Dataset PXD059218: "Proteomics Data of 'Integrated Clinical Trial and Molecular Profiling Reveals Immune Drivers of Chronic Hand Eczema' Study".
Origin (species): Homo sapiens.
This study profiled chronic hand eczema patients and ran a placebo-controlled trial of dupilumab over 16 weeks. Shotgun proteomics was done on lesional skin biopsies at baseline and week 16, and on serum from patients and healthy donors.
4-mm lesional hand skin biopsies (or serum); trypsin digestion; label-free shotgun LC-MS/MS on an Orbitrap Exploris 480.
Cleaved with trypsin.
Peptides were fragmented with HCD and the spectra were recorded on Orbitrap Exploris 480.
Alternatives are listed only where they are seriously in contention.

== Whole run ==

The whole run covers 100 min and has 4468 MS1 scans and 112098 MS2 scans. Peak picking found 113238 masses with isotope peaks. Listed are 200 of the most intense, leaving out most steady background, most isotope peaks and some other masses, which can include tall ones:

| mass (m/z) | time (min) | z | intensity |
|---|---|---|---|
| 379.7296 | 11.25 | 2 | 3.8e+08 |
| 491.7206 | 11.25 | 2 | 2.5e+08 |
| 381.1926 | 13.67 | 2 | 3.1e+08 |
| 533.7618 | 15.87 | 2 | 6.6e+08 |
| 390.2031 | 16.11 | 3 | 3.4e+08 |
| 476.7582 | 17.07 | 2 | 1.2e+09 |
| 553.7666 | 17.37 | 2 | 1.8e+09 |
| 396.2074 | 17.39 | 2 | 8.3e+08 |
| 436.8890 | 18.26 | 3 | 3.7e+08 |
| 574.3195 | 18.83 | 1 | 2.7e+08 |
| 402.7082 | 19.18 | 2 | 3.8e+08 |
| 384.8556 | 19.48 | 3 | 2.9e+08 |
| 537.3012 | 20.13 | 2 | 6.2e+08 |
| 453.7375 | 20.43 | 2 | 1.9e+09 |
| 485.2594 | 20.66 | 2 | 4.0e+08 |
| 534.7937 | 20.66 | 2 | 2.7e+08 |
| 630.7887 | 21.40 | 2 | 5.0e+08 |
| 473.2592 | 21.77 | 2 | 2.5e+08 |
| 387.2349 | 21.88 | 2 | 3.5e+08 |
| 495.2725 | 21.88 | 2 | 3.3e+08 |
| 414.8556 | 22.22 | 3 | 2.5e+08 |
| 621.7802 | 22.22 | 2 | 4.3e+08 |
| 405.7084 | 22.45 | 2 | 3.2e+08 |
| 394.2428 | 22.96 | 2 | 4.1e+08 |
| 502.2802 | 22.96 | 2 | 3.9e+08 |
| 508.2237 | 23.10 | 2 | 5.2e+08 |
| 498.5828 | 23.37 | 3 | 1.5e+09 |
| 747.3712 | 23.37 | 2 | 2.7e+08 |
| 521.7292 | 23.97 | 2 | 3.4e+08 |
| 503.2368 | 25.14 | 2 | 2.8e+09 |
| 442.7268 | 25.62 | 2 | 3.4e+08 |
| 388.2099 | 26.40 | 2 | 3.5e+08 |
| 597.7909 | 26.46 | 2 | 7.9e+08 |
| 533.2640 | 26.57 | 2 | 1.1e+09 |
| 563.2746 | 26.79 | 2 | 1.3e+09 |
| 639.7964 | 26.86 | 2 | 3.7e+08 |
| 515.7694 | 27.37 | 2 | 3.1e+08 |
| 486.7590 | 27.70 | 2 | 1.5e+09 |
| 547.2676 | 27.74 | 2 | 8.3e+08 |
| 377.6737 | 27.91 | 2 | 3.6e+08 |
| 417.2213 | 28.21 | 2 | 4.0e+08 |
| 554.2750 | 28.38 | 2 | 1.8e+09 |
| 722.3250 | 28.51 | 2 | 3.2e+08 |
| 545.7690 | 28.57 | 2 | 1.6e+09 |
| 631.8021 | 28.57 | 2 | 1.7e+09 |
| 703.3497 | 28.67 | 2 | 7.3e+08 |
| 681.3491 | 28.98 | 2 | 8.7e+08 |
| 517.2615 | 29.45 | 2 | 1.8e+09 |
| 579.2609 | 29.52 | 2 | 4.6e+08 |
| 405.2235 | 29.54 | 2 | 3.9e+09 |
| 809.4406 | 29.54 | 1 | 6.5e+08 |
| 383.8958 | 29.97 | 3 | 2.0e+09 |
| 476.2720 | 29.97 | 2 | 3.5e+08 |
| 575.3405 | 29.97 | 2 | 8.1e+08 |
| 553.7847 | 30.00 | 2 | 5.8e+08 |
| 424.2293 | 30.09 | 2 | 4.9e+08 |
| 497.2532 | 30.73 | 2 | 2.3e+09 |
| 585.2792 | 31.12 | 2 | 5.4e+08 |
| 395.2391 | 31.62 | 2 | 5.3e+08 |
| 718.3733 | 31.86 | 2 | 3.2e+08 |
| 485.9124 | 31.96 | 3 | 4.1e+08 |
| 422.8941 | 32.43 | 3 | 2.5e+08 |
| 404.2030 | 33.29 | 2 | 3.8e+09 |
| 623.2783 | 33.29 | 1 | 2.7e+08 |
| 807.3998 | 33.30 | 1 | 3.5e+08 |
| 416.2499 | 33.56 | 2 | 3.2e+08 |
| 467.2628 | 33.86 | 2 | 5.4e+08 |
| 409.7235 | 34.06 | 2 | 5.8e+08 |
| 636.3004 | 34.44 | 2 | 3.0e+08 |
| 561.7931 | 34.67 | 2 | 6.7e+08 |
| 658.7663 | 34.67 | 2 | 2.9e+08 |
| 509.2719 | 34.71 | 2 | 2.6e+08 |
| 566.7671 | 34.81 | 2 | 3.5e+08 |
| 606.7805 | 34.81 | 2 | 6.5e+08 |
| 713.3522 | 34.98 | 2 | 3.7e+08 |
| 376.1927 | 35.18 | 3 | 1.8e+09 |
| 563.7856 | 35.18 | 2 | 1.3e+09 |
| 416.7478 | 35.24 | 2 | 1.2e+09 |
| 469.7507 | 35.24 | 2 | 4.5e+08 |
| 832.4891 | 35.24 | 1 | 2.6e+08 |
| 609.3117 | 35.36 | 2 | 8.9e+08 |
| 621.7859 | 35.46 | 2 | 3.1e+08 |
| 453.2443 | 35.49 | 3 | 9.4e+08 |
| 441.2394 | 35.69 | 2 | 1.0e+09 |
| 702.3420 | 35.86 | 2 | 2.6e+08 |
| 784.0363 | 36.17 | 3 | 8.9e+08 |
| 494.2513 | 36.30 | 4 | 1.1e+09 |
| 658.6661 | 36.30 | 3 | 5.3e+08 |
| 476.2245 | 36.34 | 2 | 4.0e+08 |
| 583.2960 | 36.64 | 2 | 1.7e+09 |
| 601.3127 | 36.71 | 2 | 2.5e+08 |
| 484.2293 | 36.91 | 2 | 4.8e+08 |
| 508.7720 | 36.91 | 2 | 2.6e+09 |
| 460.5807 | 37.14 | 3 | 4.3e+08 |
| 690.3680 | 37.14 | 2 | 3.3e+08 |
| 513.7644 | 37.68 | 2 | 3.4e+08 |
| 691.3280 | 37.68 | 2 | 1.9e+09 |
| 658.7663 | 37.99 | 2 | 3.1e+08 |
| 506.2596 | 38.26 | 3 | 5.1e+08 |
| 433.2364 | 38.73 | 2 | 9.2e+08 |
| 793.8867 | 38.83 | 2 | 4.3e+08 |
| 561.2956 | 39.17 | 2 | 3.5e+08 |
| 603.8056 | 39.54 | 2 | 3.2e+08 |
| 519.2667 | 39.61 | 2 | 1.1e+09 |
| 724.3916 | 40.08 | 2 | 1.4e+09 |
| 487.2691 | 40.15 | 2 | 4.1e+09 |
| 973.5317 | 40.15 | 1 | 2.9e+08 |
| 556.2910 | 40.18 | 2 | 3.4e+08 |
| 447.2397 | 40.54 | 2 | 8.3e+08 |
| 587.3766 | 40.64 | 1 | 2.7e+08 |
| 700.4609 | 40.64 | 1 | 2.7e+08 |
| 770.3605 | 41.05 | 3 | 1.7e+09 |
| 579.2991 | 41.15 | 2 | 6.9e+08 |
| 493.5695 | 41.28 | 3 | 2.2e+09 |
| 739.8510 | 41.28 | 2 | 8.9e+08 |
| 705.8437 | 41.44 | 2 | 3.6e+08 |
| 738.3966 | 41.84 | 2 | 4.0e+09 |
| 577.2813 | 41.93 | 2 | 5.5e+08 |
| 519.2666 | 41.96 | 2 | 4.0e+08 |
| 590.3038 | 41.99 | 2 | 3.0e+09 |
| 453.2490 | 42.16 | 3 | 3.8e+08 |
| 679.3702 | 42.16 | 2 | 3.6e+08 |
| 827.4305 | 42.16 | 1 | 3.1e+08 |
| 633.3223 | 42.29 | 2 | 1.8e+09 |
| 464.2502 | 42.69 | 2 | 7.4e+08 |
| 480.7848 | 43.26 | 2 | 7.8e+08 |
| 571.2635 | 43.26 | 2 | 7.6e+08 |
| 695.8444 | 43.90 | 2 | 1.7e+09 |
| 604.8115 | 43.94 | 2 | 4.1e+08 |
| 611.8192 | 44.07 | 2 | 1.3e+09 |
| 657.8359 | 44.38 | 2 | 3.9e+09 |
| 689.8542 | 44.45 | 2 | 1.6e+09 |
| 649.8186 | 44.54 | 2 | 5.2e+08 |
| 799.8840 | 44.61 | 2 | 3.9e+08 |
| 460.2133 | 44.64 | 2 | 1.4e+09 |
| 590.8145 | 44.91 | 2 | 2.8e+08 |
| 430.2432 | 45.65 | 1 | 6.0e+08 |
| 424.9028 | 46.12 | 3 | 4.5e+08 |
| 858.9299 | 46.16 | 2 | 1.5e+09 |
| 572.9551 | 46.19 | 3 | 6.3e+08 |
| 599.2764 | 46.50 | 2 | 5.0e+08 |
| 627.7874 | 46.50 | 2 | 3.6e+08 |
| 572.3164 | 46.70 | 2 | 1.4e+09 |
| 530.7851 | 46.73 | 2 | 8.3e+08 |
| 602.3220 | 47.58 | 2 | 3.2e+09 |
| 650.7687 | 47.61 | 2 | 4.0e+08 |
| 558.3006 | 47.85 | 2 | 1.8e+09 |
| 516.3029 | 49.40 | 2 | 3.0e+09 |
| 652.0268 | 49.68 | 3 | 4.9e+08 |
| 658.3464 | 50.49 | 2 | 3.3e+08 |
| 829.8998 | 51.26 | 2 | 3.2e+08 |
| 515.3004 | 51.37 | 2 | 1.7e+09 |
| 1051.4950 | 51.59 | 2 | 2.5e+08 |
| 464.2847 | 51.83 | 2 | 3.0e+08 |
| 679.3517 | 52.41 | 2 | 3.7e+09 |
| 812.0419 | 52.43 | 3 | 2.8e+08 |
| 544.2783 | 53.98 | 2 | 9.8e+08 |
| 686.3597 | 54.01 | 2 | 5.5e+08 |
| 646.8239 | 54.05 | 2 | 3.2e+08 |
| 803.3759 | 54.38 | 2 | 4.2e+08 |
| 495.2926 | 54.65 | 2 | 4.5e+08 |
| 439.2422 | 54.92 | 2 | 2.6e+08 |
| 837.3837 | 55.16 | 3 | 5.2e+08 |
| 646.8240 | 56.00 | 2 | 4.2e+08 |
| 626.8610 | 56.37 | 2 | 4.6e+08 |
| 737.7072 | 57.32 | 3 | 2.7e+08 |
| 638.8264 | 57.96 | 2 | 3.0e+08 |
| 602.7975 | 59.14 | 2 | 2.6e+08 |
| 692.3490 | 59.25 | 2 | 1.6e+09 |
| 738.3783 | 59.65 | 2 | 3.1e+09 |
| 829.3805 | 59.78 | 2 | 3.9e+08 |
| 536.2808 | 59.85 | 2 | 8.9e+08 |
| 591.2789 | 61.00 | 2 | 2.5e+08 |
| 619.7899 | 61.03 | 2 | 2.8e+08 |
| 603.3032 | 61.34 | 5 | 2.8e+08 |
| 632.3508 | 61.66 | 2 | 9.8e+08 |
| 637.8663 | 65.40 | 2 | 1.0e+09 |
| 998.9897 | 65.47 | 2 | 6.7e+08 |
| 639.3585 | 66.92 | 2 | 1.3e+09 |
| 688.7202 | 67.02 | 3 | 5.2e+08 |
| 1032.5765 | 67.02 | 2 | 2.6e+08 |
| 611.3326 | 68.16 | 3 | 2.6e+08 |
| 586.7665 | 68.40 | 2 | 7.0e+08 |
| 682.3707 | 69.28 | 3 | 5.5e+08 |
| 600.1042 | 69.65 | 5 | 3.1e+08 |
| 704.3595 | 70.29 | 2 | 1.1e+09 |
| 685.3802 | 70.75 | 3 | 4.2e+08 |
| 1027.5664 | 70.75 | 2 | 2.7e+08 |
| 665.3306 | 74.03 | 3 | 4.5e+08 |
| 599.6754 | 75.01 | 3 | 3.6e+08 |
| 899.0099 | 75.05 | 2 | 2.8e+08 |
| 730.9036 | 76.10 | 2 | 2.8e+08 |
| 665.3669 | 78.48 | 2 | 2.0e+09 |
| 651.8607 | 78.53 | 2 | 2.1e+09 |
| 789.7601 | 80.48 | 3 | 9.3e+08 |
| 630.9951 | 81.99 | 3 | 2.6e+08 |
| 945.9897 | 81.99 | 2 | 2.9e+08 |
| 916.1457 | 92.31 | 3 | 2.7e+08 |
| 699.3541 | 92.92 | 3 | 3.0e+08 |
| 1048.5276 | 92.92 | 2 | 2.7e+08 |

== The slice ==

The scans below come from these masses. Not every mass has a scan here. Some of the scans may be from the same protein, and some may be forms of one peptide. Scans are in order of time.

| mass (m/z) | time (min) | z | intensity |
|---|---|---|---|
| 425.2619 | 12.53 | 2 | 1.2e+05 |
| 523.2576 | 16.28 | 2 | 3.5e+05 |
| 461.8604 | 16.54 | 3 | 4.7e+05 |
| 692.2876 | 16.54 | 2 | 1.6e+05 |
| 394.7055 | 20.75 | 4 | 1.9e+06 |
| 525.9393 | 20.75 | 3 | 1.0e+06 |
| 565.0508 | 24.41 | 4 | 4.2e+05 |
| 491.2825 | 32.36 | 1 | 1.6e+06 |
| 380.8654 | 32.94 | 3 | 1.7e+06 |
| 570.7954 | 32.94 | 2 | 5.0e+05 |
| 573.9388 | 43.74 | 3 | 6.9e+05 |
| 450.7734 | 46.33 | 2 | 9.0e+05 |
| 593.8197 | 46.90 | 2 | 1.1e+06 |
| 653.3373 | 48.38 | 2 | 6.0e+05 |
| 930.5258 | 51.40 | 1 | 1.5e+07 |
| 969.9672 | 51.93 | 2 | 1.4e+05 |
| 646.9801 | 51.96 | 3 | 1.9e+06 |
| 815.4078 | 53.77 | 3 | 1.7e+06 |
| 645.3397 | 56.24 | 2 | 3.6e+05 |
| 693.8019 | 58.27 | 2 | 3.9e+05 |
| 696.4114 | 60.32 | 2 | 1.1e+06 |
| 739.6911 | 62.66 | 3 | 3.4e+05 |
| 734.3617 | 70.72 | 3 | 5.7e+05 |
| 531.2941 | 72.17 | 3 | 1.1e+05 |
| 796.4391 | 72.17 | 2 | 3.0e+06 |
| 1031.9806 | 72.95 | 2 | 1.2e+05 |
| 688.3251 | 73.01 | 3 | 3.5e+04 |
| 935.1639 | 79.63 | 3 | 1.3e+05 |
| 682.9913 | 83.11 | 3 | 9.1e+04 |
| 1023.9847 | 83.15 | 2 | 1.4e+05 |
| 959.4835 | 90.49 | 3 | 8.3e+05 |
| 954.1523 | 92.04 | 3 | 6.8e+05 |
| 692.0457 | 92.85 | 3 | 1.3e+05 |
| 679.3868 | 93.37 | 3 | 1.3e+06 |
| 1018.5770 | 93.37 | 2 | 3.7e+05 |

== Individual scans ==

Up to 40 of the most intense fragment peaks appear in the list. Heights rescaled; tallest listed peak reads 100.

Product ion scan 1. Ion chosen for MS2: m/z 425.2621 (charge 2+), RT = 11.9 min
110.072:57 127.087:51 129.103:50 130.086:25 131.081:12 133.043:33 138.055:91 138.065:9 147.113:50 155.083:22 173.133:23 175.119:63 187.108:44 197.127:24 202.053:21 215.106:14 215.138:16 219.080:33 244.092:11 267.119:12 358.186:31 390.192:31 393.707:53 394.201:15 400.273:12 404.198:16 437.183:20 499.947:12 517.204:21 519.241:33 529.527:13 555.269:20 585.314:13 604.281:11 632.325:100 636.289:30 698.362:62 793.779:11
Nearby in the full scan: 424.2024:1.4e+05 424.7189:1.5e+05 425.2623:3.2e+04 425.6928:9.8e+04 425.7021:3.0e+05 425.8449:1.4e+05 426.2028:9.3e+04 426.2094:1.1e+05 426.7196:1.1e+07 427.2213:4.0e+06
Rank 1: not identified

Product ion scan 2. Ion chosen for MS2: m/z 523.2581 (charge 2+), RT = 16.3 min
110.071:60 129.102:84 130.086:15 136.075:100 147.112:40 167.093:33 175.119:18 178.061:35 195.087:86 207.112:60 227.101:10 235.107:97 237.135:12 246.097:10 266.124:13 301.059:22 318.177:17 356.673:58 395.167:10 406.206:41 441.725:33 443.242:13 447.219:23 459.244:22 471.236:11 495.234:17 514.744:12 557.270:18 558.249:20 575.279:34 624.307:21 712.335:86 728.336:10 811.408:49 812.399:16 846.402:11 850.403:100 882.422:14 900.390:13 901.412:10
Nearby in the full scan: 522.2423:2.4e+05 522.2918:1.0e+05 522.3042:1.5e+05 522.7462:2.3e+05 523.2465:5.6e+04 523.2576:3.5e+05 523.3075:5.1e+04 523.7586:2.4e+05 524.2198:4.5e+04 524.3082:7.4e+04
Rank 1: YAVHQEGNK
How sure: confident
Fragment annotation: 110.071 = imm. H | 129.102 = y1-H2O | 130.086 = y1-NH3 | 136.075 = imm. Y | 147.112 = y1 | 207.112 = a2 | 235.107 = b2 | 237.135 = internal-VH | 266.124 = internal-HQ | 318.177 = y3 | 356.673 = y6 2+ | 395.167 = internal-HQE | 406.206 = y7 2+ | 441.725 = y8 2+ | 443.242 = a4 | 447.219 = y4 | 471.236 = b4 | 514.744 = p-NH3 2+ | 557.270 = y5-H2O | 558.249 = y5-NH3 | 575.279 = y5 | 712.335 = y6 | 728.336 = b6 | 811.408 = y7

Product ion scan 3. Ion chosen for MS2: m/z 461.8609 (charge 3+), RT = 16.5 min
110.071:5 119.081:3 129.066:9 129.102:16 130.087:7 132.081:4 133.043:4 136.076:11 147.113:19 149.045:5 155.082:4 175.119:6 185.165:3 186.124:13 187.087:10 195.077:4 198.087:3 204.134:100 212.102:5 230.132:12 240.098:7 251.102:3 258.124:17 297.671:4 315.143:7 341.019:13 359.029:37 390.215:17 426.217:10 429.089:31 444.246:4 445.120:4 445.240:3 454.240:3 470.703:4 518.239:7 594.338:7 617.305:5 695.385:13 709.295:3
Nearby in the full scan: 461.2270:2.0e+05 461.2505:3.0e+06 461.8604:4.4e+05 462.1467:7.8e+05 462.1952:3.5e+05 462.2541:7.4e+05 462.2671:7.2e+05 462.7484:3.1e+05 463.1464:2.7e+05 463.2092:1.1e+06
Rank 1: EQADYC[Carbamidomethyl]VSHM[Oxidation]K
How sure: fairly confident
Fragment annotation: 110.071 = imm. H | 129.102 = y1-H2O | 130.087 = y1-NH3 | 133.043 = imm. C(cam) | 136.076 = imm. Y | 147.113 = y1 | 240.098 = b2-H2O | 454.240 = y4-CH4SO | 470.703 = y7 2+ | 518.239 = y4 | 617.305 = y5

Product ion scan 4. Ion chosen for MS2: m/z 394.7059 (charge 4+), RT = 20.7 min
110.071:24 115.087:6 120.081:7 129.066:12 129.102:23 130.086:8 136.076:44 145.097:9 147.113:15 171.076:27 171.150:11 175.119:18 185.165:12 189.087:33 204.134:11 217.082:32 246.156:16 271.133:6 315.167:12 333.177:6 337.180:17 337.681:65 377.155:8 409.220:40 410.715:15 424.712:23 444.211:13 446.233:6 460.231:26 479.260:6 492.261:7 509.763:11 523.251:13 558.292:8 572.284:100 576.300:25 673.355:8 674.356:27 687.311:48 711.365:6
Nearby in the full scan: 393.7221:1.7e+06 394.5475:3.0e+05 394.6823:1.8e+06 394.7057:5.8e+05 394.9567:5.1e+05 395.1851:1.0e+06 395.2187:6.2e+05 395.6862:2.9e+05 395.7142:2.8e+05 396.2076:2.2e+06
Rank 1: AQHVFQHAVPQEGK
How sure: confident
Fragment annotation: 110.071 = imm. H | 120.081 = imm. F | 129.102 = y1-H2O | 130.086 = y1-NH3 | 147.113 = y1 | 204.134 = y2 | 271.133 = y5-NH3 2+ | 315.167 = y3-H2O | 333.177 = y3 | 424.712 = b7 2+ | 444.211 = y4-NH3 | 460.231 = b8 2+ | 509.763 = b9 2+ | 558.292 = y5 | 711.365 = b6

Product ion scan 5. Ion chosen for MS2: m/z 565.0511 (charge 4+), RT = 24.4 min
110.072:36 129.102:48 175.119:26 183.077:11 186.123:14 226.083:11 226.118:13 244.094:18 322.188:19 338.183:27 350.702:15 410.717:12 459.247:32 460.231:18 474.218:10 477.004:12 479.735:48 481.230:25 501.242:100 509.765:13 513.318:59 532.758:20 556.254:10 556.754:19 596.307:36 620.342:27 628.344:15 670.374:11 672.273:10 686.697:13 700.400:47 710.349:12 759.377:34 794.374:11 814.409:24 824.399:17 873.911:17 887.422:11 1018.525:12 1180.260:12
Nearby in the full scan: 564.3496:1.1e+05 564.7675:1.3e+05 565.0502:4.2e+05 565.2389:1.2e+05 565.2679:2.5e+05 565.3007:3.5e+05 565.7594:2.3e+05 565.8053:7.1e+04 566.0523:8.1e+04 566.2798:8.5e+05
Rank 1: AQHVFQHAVPQEGKPITNQK
How sure: tentative
Fragment annotation: 110.072 = imm. H | 129.102 = y1-H2O | 183.077 = b2-NH3 | 350.702 = y6 2+ | 460.231 = b8 2+ | 509.765 = b9 2+ | 620.342 = y11 2+ | 686.697 = y18 3+ | 700.400 = y6 | 1018.525 = b9

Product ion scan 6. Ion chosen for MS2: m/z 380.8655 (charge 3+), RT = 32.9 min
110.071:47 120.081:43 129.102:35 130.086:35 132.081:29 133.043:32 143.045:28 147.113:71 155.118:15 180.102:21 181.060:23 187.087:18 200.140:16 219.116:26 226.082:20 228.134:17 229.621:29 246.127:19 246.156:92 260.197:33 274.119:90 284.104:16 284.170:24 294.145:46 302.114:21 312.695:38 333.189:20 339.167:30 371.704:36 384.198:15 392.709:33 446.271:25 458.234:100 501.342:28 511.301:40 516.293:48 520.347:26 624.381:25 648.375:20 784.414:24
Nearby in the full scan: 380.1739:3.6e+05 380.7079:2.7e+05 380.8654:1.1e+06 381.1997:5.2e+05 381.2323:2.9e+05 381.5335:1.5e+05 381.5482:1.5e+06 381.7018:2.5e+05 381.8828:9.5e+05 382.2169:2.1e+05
Rank 1: ENLC[Carbamidomethyl]LNLHK
How sure: confident
Fragment annotation: 110.071 = imm. H | 129.102 = y1-H2O | 130.086 = y1-NH3 | 133.043 = imm. C(cam) | 147.113 = y1 | 226.082 = b2-H2O | 284.170 = y2 | 312.695 = y5 2+ | 339.167 = b3-H2O | 384.198 = y6-NH3 2+ | 392.709 = y6 2+ | 511.301 = y4 | 624.381 = y5 | 784.414 = y6

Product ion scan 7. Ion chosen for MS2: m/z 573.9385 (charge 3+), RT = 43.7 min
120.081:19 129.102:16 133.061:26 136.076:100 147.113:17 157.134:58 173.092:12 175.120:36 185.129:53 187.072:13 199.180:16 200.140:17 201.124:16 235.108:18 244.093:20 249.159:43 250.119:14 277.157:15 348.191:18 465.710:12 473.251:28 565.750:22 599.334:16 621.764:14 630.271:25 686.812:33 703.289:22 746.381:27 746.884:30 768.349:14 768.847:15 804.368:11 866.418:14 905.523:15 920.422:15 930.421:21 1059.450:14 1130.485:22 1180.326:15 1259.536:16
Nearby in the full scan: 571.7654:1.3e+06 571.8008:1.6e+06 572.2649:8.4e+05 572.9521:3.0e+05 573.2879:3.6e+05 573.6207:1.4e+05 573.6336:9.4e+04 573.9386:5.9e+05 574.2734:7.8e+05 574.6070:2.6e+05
Rank 1: IAYLEAENLEM[Oxidation]HDR
How sure: confident
Fragment annotation: 136.076 = imm. Y | 157.134 = a2 | 175.120 = y1 | 185.129 = b2 | 235.108 = internal-AY | 244.093 = internal-EN | 249.159 = internal-YL-CO | 277.157 = internal-YL | 348.191 = b3 | 465.710 = y7 2+ | 565.750 = y9 2+ | 621.764 = y10-NH3 2+ | 630.271 = y10 2+ | 686.812 = y11 2+ | 703.289 = y5 | 768.349 = y12 2+ | 768.847 = y12 2+ iso1 | 866.418 = y7-CH4SO | 930.421 = y7 | 1059.450 = y8 | 1130.485 = y9 | 1259.536 = y10

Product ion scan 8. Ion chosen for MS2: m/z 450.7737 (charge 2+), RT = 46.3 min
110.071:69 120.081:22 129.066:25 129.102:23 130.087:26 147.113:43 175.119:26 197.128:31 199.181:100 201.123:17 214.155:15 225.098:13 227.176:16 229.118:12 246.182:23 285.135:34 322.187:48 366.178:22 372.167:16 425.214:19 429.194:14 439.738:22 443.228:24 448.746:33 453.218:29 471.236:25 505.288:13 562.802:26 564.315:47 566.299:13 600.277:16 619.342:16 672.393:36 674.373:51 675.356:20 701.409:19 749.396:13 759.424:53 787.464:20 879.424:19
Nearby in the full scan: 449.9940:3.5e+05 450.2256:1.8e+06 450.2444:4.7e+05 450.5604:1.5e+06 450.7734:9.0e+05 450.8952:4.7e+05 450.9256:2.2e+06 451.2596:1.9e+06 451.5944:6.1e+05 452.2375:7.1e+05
Rank 1: IIDLEAVK
How sure: confident
Fragment annotation: 129.102 = y1-H2O | 130.087 = y1-NH3 | 147.113 = y1 | 199.181 = a2 | 227.176 = b2 | 246.182 = y2 | 674.373 = y6 | 787.464 = y7
Apparently also in the isolation window: HFSVEGQLEFR, 3+, precursor 450.23. Ions: 175.119 = y1 | 285.135 = b2 | 322.187 = y2 | 372.167 = b3 | 471.236 = b4 | 564.315 = y4 | 600.277 = b5 | 749.396 = y6

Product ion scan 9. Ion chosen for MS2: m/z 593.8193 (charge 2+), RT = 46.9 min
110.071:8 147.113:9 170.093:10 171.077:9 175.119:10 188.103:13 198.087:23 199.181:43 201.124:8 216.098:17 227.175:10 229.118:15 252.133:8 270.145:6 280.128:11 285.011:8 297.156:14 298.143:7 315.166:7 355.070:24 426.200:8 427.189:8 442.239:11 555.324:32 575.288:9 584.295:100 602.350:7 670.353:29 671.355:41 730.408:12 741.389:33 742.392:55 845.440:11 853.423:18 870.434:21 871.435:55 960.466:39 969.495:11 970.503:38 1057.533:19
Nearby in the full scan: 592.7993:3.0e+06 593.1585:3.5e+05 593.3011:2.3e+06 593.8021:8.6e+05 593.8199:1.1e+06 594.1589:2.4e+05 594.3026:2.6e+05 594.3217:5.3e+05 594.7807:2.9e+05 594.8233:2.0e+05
Rank 1: LLDDGAGADVIK
How sure: fairly confident
Fragment annotation: 147.113 = y1 | 199.181 = a2 | 227.175 = b2 | 602.350 = y6 | 730.408 = y8 | 845.440 = y9 | 960.466 = y10

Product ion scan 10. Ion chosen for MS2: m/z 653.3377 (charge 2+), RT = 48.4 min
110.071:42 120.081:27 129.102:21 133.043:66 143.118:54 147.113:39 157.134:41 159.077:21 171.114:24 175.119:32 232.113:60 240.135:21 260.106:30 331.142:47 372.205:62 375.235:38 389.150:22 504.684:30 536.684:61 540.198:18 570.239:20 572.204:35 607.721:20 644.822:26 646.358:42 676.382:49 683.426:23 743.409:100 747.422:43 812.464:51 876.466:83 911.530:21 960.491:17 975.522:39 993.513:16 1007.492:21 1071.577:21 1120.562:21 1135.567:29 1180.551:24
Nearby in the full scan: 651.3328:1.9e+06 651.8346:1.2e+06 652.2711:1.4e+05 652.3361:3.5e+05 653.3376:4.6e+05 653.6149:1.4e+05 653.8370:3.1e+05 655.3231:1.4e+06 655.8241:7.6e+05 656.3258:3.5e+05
Rank 1: AVC[Carbamidomethyl]VEAGM[Oxidation]IALR
How sure: confident
Fragment annotation: 133.043 = imm. C(cam) | 143.118 = a2 | 171.114 = b2 | 175.119 = y1 | 331.142 = b3 | 389.150 = internal-C[Carbamidomethyl]VE | 644.822 = p-NH3 2+ | 676.382 = y6 | 683.426 = y7-CH4SO | 747.422 = y7 | 812.464 = y8-CH4SO | 876.466 = y8 | 911.530 = y9-CH4SO | 975.522 = y9 | 1135.567 = y10

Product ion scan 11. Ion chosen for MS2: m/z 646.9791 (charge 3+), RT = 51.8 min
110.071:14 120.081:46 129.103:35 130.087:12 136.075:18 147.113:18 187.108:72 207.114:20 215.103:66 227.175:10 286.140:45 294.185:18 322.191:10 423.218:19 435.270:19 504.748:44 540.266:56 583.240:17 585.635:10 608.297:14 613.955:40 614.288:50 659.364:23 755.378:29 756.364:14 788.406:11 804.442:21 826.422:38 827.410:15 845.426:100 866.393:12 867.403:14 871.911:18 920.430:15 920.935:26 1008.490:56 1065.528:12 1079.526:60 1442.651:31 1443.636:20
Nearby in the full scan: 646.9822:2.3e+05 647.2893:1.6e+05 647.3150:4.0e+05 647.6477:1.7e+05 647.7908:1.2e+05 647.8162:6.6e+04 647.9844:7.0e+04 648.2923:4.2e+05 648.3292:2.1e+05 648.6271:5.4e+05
Rank 1: VPDGKPENEFAFNAEFK
How sure: confident
Fragment annotation: 120.081 = imm. F | 129.103 = y1-H2O | 130.087 = y1-NH3 | 147.113 = y1 | 294.185 = y2 | 423.218 = y3 | 608.297 = y5 | 613.955 = y16 3+ | 614.288 = y16 3+ iso1 | 755.378 = y6 | 826.422 = y7 | 871.911 = y15 2+ | 920.430 = y16 2+ | 920.935 = y16 2+ iso1 | 1442.651 = y12

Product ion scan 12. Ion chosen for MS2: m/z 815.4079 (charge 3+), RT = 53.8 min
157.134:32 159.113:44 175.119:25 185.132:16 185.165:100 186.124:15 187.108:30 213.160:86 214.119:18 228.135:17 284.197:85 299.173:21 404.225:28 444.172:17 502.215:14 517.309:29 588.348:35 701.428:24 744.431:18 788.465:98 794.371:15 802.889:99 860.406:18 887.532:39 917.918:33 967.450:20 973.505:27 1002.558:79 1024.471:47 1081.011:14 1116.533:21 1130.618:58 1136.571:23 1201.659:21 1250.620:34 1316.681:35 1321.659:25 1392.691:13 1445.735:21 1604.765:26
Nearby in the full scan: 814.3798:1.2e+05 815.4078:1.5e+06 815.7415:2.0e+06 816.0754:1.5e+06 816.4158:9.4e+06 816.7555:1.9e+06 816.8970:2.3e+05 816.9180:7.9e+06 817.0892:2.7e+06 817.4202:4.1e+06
Rank 1: VIAINVDDPDAANYNDINDVKR
How sure: confident
Fragment annotation: 175.119 = y1 | 185.165 = a2 | 186.124 = internal-NV-CO | 213.160 = b2 | 214.119 = internal-NV | 228.135 = internal-IN | 284.197 = b3 | 299.173 = internal-AIN | 444.172 = internal-NVDD | 517.309 = y4 | 744.431 = y6 | 794.371 = y14-NH3 2+ | 802.889 = y14 2+ | 860.406 = y15 2+ | 917.918 = y16 2+ | 967.450 = y17 2+ | 973.505 = y8 | 1024.471 = y18 2+ | 1081.011 = y19 2+ | 1116.533 = y20 2+ | 1136.571 = y9 | 1250.620 = y10 | 1321.659 = y11 | 1392.691 = y12 | 1604.765 = y14

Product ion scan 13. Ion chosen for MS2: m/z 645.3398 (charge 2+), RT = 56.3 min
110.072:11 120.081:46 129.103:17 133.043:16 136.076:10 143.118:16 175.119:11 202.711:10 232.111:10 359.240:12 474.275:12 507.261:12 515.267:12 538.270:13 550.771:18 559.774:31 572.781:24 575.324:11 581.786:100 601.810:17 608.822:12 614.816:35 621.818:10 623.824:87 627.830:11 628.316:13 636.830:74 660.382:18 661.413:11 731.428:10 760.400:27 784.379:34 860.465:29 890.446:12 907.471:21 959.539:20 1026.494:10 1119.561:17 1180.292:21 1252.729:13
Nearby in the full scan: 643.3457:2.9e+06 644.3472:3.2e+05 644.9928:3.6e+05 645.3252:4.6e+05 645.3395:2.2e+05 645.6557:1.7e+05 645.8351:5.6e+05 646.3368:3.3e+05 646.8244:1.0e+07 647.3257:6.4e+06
Relative to scan 10, this peptide measures about 16.00 Da lighter. Shared peaks include that scan's y1. Moved by the same mass: that scan's y6 to 660.382, y7 to 731.428, y8 to 860.465, y9 to 959.539, y10 to 1119.561.
Rank 1: AVC[Carbamidomethyl]VEAGMIALR
How sure: confident
Fragment annotation: 133.043 = imm. C(cam) | 143.118 = a2 | 175.119 = y1 | 359.240 = y3 | 636.830 = p-NH3 2+ | 660.382 = y6 | 731.428 = y7 | 860.465 = y8 | 959.539 = y9 | 1119.561 = y10

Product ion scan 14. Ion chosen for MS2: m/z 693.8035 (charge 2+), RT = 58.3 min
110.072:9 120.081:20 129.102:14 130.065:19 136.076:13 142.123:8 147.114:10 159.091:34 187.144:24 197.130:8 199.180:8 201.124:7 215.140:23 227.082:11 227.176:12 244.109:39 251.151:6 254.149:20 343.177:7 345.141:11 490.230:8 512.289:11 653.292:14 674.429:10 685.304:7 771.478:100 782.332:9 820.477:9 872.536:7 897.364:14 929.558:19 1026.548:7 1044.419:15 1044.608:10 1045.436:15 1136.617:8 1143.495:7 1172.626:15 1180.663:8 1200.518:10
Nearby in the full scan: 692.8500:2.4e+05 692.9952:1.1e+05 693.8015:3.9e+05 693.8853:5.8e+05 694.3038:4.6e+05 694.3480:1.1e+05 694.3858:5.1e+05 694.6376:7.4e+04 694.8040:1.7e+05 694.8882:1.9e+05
Rank 1: WGVFDEYNNDK
How sure: confident
Fragment annotation: 120.081 = imm. F | 129.102 = y1-H2O | 136.076 = imm. Y | 147.114 = y1 | 159.091 = imm. W | 244.109 = b2 | 343.177 = b3 | 490.230 = y4 | 653.292 = y5 | 782.332 = y6 | 897.364 = b7 | 1044.419 = y8 | 1143.495 = y9 | 1200.518 = y10

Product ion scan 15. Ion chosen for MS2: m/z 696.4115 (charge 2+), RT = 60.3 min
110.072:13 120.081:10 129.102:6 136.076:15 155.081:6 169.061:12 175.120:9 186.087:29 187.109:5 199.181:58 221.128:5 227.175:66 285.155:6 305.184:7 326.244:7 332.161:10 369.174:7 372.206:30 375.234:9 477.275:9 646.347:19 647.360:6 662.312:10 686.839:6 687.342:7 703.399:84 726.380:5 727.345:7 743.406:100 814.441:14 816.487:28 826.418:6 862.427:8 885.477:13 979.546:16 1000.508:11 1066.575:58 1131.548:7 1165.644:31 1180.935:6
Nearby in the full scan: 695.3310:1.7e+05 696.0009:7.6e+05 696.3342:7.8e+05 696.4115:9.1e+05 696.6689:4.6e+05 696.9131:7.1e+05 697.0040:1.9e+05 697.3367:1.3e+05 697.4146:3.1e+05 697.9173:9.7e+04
Rank 1: LLVSYLPTTVSAK
How sure: confident
Fragment annotation: 129.102 = y1-H2O | 136.076 = imm. Y | 187.109 = internal-VS | 199.181 = a2 | 227.175 = b2 | 305.184 = y3 | 326.244 = b3 | 703.399 = y7 | 816.487 = y8 | 979.546 = y9 | 1066.575 = y10 | 1165.644 = y11
Apparently also in the isolation window: GQVGGDVNVEMDAAPGVDLSR, 3+, precursor 696.00. Ions: 175.120 = y1 | 186.087 = b2 | 285.155 = b3 | 375.234 = y3 | 646.347 = y6 | 743.406 = y7 | 814.441 = y8 | 885.477 = y9 | 1000.508 = y10 | 1131.548 = y11

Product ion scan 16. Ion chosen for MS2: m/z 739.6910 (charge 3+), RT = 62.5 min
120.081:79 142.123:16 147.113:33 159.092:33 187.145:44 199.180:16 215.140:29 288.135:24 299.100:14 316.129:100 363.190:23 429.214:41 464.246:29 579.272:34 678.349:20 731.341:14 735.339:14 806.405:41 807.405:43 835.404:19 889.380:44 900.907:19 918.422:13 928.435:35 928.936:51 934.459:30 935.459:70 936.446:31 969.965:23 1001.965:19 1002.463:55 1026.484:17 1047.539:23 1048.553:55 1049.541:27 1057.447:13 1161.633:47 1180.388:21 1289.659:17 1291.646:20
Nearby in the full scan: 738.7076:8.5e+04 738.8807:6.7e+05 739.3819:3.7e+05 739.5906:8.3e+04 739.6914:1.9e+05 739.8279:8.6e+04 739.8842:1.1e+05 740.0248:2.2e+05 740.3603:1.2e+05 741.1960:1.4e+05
Rank 1: LTFGESLMTHAM[Oxidation]TFTAVSEK
How sure: leaning
Lower-ranked matches: LTFGESLM[Oxidation]THAMTFTAVSEK, doubtful
Fragment annotation (top candidate): 120.081 = imm. F | 147.113 = y1 | 187.145 = a2 | 215.140 = b2 | 363.190 = y3 | 735.339 = y13 2+ | 835.404 = y15 2+ | 928.435 = y17 2+ | 928.936 = y17 2+ iso1 | 969.965 = y18-CH4SO 2+ | 1001.965 = y18 2+
Apparently also in the isolation window: WELLQQVDTSTR, 2+, precursor 738.38. Ions: 316.129 = b2 | 429.214 = b3 | 464.246 = y4 | 579.272 = y5 | 678.349 = y6 | 806.405 = y7 | 934.459 = y8

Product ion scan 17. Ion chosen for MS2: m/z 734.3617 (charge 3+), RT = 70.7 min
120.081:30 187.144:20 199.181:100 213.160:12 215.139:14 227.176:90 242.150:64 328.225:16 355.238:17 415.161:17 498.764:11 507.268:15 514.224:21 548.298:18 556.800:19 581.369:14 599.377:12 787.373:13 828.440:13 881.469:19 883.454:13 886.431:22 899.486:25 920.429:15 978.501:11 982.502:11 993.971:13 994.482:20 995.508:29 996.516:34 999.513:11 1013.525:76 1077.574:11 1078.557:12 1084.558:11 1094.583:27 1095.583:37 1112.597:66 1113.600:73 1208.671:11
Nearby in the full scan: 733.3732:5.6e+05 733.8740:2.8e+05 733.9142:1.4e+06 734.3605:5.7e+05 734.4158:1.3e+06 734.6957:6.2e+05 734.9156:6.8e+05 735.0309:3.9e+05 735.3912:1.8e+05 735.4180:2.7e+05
Rank 1: LTFGESLMTHAMTFTAVSEK
How sure: tentative
Fragment annotation: 120.081 = imm. F | 187.144 = a2 | 215.139 = b2 | 920.429 = y17 2+ | 993.971 = y18 2+ | 994.482 = y18 2+ iso1

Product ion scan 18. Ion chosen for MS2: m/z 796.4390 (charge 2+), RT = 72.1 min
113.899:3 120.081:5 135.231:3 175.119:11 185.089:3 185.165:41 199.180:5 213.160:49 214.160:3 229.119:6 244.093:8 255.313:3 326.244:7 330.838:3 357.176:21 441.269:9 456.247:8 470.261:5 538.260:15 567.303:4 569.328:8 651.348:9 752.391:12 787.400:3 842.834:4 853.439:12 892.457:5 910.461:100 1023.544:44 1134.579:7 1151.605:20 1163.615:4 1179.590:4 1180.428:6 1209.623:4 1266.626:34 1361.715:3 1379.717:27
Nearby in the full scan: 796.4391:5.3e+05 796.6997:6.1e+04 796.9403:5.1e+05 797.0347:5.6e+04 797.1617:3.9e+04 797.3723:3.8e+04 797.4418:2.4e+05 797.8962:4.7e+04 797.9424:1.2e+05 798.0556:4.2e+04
Rank 1: VLLDQLGTTISFER
How sure: confident
Fragment annotation: 120.081 = imm. F | 175.119 = y1 | 185.165 = a2 | 213.160 = b2 | 229.119 = internal-LD | 244.093 = internal-DQ | 326.244 = b3 | 357.176 = internal-LDQ | 441.269 = b4 | 470.261 = internal-LLDQ | 538.260 = y4 | 567.303 = y10-H2O 2+ | 569.328 = b5 | 651.348 = y5 | 752.391 = y6 | 853.439 = y7 | 892.457 = y8-H2O | 910.461 = y8 | 1023.544 = y9 | 1134.579 = y10-NH3 | 1151.605 = y10 | 1266.626 = y11 | 1361.715 = y12-H2O | 1379.717 = y12

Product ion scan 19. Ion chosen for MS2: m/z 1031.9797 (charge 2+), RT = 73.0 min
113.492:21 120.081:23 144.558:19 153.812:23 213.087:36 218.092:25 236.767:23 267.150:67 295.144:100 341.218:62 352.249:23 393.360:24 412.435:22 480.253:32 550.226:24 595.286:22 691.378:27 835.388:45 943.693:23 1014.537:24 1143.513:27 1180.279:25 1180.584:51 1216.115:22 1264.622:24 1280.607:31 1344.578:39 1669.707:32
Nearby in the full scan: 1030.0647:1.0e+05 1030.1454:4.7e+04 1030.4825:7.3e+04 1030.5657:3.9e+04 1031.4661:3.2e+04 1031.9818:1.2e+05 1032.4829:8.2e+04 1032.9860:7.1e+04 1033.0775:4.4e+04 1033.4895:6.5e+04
Rank 1: FFVPDISNSNSM[Oxidation]IDAFSR
How sure: fairly confident
Fragment annotation: 120.081 = imm. F | 267.150 = a2 | 295.144 = b2 | 480.253 = y4 | 595.286 = y5 | 835.388 = y15 2+ | 1143.513 = y10 | 1344.578 = y12

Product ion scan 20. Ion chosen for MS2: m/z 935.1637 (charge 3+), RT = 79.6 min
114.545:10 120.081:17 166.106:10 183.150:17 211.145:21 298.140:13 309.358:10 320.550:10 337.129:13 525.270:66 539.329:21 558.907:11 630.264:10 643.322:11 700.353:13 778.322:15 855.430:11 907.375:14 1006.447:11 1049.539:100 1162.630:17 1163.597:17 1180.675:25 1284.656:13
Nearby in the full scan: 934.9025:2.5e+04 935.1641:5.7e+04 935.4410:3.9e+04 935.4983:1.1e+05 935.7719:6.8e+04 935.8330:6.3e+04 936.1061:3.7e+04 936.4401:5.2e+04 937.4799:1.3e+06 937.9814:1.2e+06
Rank 1: NSLQSAVSNIAQAPLFIPPNSDPVPAR
How sure: tentative
Fragment annotation: 120.081 = imm. F | 183.150 = internal-PL-CO | 211.145 = internal-PL | 298.140 = b3-NH3 | 525.270 = y10 2+ | 539.329 = y5 | 700.353 = b7 | 855.430 = y8 | 1049.539 = y10 | 1162.630 = y11 | 1284.656 = b13

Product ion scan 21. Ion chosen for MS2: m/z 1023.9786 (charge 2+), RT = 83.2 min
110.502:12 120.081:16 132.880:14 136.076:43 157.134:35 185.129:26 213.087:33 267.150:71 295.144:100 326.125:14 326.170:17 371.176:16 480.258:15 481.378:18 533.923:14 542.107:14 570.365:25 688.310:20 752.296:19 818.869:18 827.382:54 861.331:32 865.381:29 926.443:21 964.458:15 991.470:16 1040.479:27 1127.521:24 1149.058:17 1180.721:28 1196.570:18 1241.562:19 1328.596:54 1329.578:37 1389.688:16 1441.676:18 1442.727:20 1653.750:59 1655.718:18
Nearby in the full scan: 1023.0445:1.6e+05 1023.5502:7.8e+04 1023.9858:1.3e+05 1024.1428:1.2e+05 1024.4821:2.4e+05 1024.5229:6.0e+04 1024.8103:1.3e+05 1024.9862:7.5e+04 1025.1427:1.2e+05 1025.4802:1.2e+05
Compared with scan 19, the neutral mass is about 16.00 Da lighter. The peaks in common include that scan's b2 and y4. Shifted by that mass, divided by the ion's charge: that scan's y10 to 1127.521, y12 to 1328.596, y15 2+ to 827.382.
Rank 1: FFVPDISNSNSMIDAFSR
How sure: confident
Fragment annotation: 120.081 = imm. F | 213.087 = internal-PD | 267.150 = a2 | 295.144 = b2 | 326.170 = internal-PDI | 480.258 = y4 | 818.869 = y15-NH3 2+ | 827.382 = y15 2+ | 926.443 = y8 | 1040.479 = y9 | 1127.521 = y10 | 1241.562 = y11 | 1328.596 = y12 | 1441.676 = y13 | 1653.750 = y15

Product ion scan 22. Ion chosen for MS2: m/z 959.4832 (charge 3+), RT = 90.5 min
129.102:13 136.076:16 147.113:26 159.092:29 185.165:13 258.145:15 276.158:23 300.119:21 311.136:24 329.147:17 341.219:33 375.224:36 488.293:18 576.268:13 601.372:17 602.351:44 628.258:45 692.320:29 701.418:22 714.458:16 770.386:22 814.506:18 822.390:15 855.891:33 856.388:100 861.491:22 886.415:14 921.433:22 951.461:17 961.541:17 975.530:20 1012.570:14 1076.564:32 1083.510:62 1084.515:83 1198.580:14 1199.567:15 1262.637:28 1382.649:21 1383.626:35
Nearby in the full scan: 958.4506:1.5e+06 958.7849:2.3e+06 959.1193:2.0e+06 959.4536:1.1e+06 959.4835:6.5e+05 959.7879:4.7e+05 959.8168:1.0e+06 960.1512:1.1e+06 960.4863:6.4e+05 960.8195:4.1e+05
Rank 1: LVQFLLM[Oxidation]NPANDGGQWDM[Oxidation]LVNIVEK
How sure: confident
Fragment annotation: 129.102 = y1-H2O | 147.113 = y1 | 159.092 = imm. W | 185.165 = a2 | 258.145 = y2-H2O | 276.158 = y2 | 341.219 = b3 | 375.224 = y3 | 488.293 = b4 | 601.372 = b5 | 602.351 = y5 | 701.418 = y6 | 714.458 = b6 | 814.506 = y7 | 861.491 = b7 | 951.461 = y17 2+ | 961.541 = y8 | 975.530 = b8 | 1012.570 = y9-CH4SO | 1076.564 = y9 | 1262.637 = y10

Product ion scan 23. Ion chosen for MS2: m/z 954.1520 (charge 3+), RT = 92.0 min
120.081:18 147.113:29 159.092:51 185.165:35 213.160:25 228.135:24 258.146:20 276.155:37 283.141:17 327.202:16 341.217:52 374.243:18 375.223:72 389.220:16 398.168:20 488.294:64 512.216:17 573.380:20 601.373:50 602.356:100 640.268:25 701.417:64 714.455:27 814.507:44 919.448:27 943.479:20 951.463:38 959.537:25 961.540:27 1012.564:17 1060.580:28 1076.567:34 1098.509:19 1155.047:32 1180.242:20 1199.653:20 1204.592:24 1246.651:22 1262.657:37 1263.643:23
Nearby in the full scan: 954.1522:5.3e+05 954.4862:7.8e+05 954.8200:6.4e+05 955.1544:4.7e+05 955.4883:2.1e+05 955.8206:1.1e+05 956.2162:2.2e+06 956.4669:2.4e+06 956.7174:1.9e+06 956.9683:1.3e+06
Against scan 22, the neutral mass is about 15.99 Da lighter. The peaks in common include that scan's y3, y5, y6, y7, y8, y9, y10 and y17 2+. Moved by the same mass: scan 22's b8 to 959.537.
Rank 1: LVQFLLMNPANDGGQWDM[Oxidation]LVNIVEK
How sure: confident
Fragment annotation: 120.081 = imm. F | 147.113 = y1 | 159.092 = imm. W | 185.165 = a2 | 213.160 = b2 | 228.135 = internal-VQ | 258.146 = y2-H2O | 276.155 = y2 | 283.141 = internal-NPA | 327.202 = internal-LVN | 341.217 = b3 | 374.243 = internal-FLL | 375.223 = y3 | 389.220 = internal-QFL | 398.168 = internal-PAND | 488.294 = b4 | 573.380 = a5 | 601.373 = b5 | 602.356 = y5 | 701.417 = y6 | 714.455 = b6 | 814.507 = y7 | 951.463 = y17 2+ | 959.537 = b8 | 961.540 = y8 | 1012.564 = y9-CH4SO | 1076.567 = y9 | 1262.657 = y10

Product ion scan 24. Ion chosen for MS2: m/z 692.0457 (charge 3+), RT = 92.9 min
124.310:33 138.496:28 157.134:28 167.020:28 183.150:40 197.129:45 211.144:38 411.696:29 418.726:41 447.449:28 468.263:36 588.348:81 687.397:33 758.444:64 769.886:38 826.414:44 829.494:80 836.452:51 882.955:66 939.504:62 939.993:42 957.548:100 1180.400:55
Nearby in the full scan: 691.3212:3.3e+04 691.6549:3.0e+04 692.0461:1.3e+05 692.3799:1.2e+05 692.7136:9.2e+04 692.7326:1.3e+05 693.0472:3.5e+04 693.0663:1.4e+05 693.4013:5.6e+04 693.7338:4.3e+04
Rank 1: none found

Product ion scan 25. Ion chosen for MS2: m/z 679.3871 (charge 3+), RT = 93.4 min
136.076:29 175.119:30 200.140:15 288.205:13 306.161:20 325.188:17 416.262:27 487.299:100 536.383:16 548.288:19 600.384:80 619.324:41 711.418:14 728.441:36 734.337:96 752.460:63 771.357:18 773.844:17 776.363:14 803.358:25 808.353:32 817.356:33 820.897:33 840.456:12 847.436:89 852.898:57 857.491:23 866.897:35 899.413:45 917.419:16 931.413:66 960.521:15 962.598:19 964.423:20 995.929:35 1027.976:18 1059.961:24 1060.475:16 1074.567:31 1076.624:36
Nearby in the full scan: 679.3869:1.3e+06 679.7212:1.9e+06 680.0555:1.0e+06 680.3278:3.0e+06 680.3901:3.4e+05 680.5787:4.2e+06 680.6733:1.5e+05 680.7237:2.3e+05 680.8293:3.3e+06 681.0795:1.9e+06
Rank 1: VPLLLSEPINIIDALEMR
How sure: confident
Fragment annotation: 175.119 = y1 | 306.161 = y2 | 325.188 = internal-PIN | 536.383 = b5 | 548.288 = y4 | 619.324 = y5 | 752.460 = b7 | 847.436 = y7 | 960.521 = y8 | 962.598 = b9 | 1074.567 = y9 | 1076.624 = b10

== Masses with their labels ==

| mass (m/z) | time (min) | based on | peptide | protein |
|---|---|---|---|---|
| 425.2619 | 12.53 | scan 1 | not assigned | - |
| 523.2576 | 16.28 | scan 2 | YAVHQEGNK | CCT8 |
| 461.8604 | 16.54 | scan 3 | EQADYC[Carbamidomethyl]VSHM[Oxidation]K | SPTAN1 |
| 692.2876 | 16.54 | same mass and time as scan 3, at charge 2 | EQADYC[Carbamidomethyl]VSHM[Oxidation]K | SPTAN1 |
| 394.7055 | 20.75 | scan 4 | AQHVFQHAVPQEGK | BLMH |
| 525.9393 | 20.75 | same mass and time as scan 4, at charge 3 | AQHVFQHAVPQEGK | BLMH |
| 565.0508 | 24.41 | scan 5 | AQHVFQHAVPQEGKPITNQK (uncertain) | BLMH, if the peptide is right |
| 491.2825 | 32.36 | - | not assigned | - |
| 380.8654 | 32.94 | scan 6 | ENLC[Carbamidomethyl]LNLHK | APOB |
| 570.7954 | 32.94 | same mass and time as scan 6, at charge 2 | ENLC[Carbamidomethyl]LNLHK | APOB |
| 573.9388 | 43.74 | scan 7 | IAYLEAENLEM[Oxidation]HDR | TUFT1 |
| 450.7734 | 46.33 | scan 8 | IIDLEAVK | CLCA2 |
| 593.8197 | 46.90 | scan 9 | LLDDGAGADVIK | CLCA2 |
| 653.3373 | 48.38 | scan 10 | AVC[Carbamidomethyl]VEAGM[Oxidation]IALR | PSMC3 |
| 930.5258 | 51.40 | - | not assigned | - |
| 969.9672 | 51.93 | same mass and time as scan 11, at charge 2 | VPDGKPENEFAFNAEFK | PPA1 |
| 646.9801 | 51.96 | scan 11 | VPDGKPENEFAFNAEFK | PPA1 |
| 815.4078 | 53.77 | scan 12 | VIAINVDDPDAANYNDINDVKR | PPA1 |
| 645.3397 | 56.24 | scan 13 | AVC[Carbamidomethyl]VEAGMIALR | PSMC3 |
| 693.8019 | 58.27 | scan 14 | WGVFDEYNNDK | CLCA2 |
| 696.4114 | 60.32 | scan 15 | LLVSYLPTTVSAK | CLCA2 |
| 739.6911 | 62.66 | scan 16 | LTFGESLMTHAM[Oxidation]TFTAVSEK (site uncertain) | BLMH |
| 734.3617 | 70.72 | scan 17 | LTFGESLMTHAMTFTAVSEK (uncertain) | BLMH, if the peptide is right |
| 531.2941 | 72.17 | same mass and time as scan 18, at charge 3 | VLLDQLGTTISFER | APOB |
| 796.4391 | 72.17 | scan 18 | VLLDQLGTTISFER | APOB |
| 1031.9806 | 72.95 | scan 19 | FFVPDISNSNSM[Oxidation]IDAFSR | CLCA2 |
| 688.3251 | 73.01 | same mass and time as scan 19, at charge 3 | FFVPDISNSNSM[Oxidation]IDAFSR | CLCA2 |
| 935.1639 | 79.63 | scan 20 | NSLQSAVSNIAQAPLFIPPNSDPVPAR (uncertain) | CLCA2, if the peptide is right |
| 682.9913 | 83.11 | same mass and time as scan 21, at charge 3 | FFVPDISNSNSMIDAFSR | CLCA2 |
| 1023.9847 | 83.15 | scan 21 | FFVPDISNSNSMIDAFSR | CLCA2 |
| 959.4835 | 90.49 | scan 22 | LVQFLLM[Oxidation]NPANDGGQWDM[Oxidation]LVNIVEK | BLMH |
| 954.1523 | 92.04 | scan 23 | LVQFLLMNPANDGGQWDM[Oxidation]LVNIVEK | BLMH |
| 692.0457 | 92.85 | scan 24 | not assigned | - |
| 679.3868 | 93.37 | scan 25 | VPLLLSEPINIIDALEMR | APOB |
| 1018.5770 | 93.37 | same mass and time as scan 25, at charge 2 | VPLLLSEPINIIDALEMR | APOB |

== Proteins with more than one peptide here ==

- Scans 4, 16, 22 and 23: 3 peptides of Bleomycin hydrolase (BLMH, Q13867). These scans cover residues 49-62, 132-156 and 363-382 of its 455 residues. Scans 5 and 17 may belong here too.
- Scans 6, 18 and 25: 3 peptides of Apolipoprotein B-100 (APOB, P04114). These scans cover residues 2026-2043, 2296-2309 and 4350-4358 of its 4563 residues.
- Scans 8, 9, 14, 15, 19 and 21: 5 peptides of Calcium-activated chloride channel regulator 2 (CLCA2, Q9UQC9). These scans cover residues 171-181, 375-387, 465-482, 656-667 and 769-776 of its 943 residues. Scan 20 may belong here too.
- Scans 11 and 12: 2 peptides of Inorganic pyrophosphatase (PPA1, Q15181). These scans cover residues 156-177 and 195-211 of its 289 residues.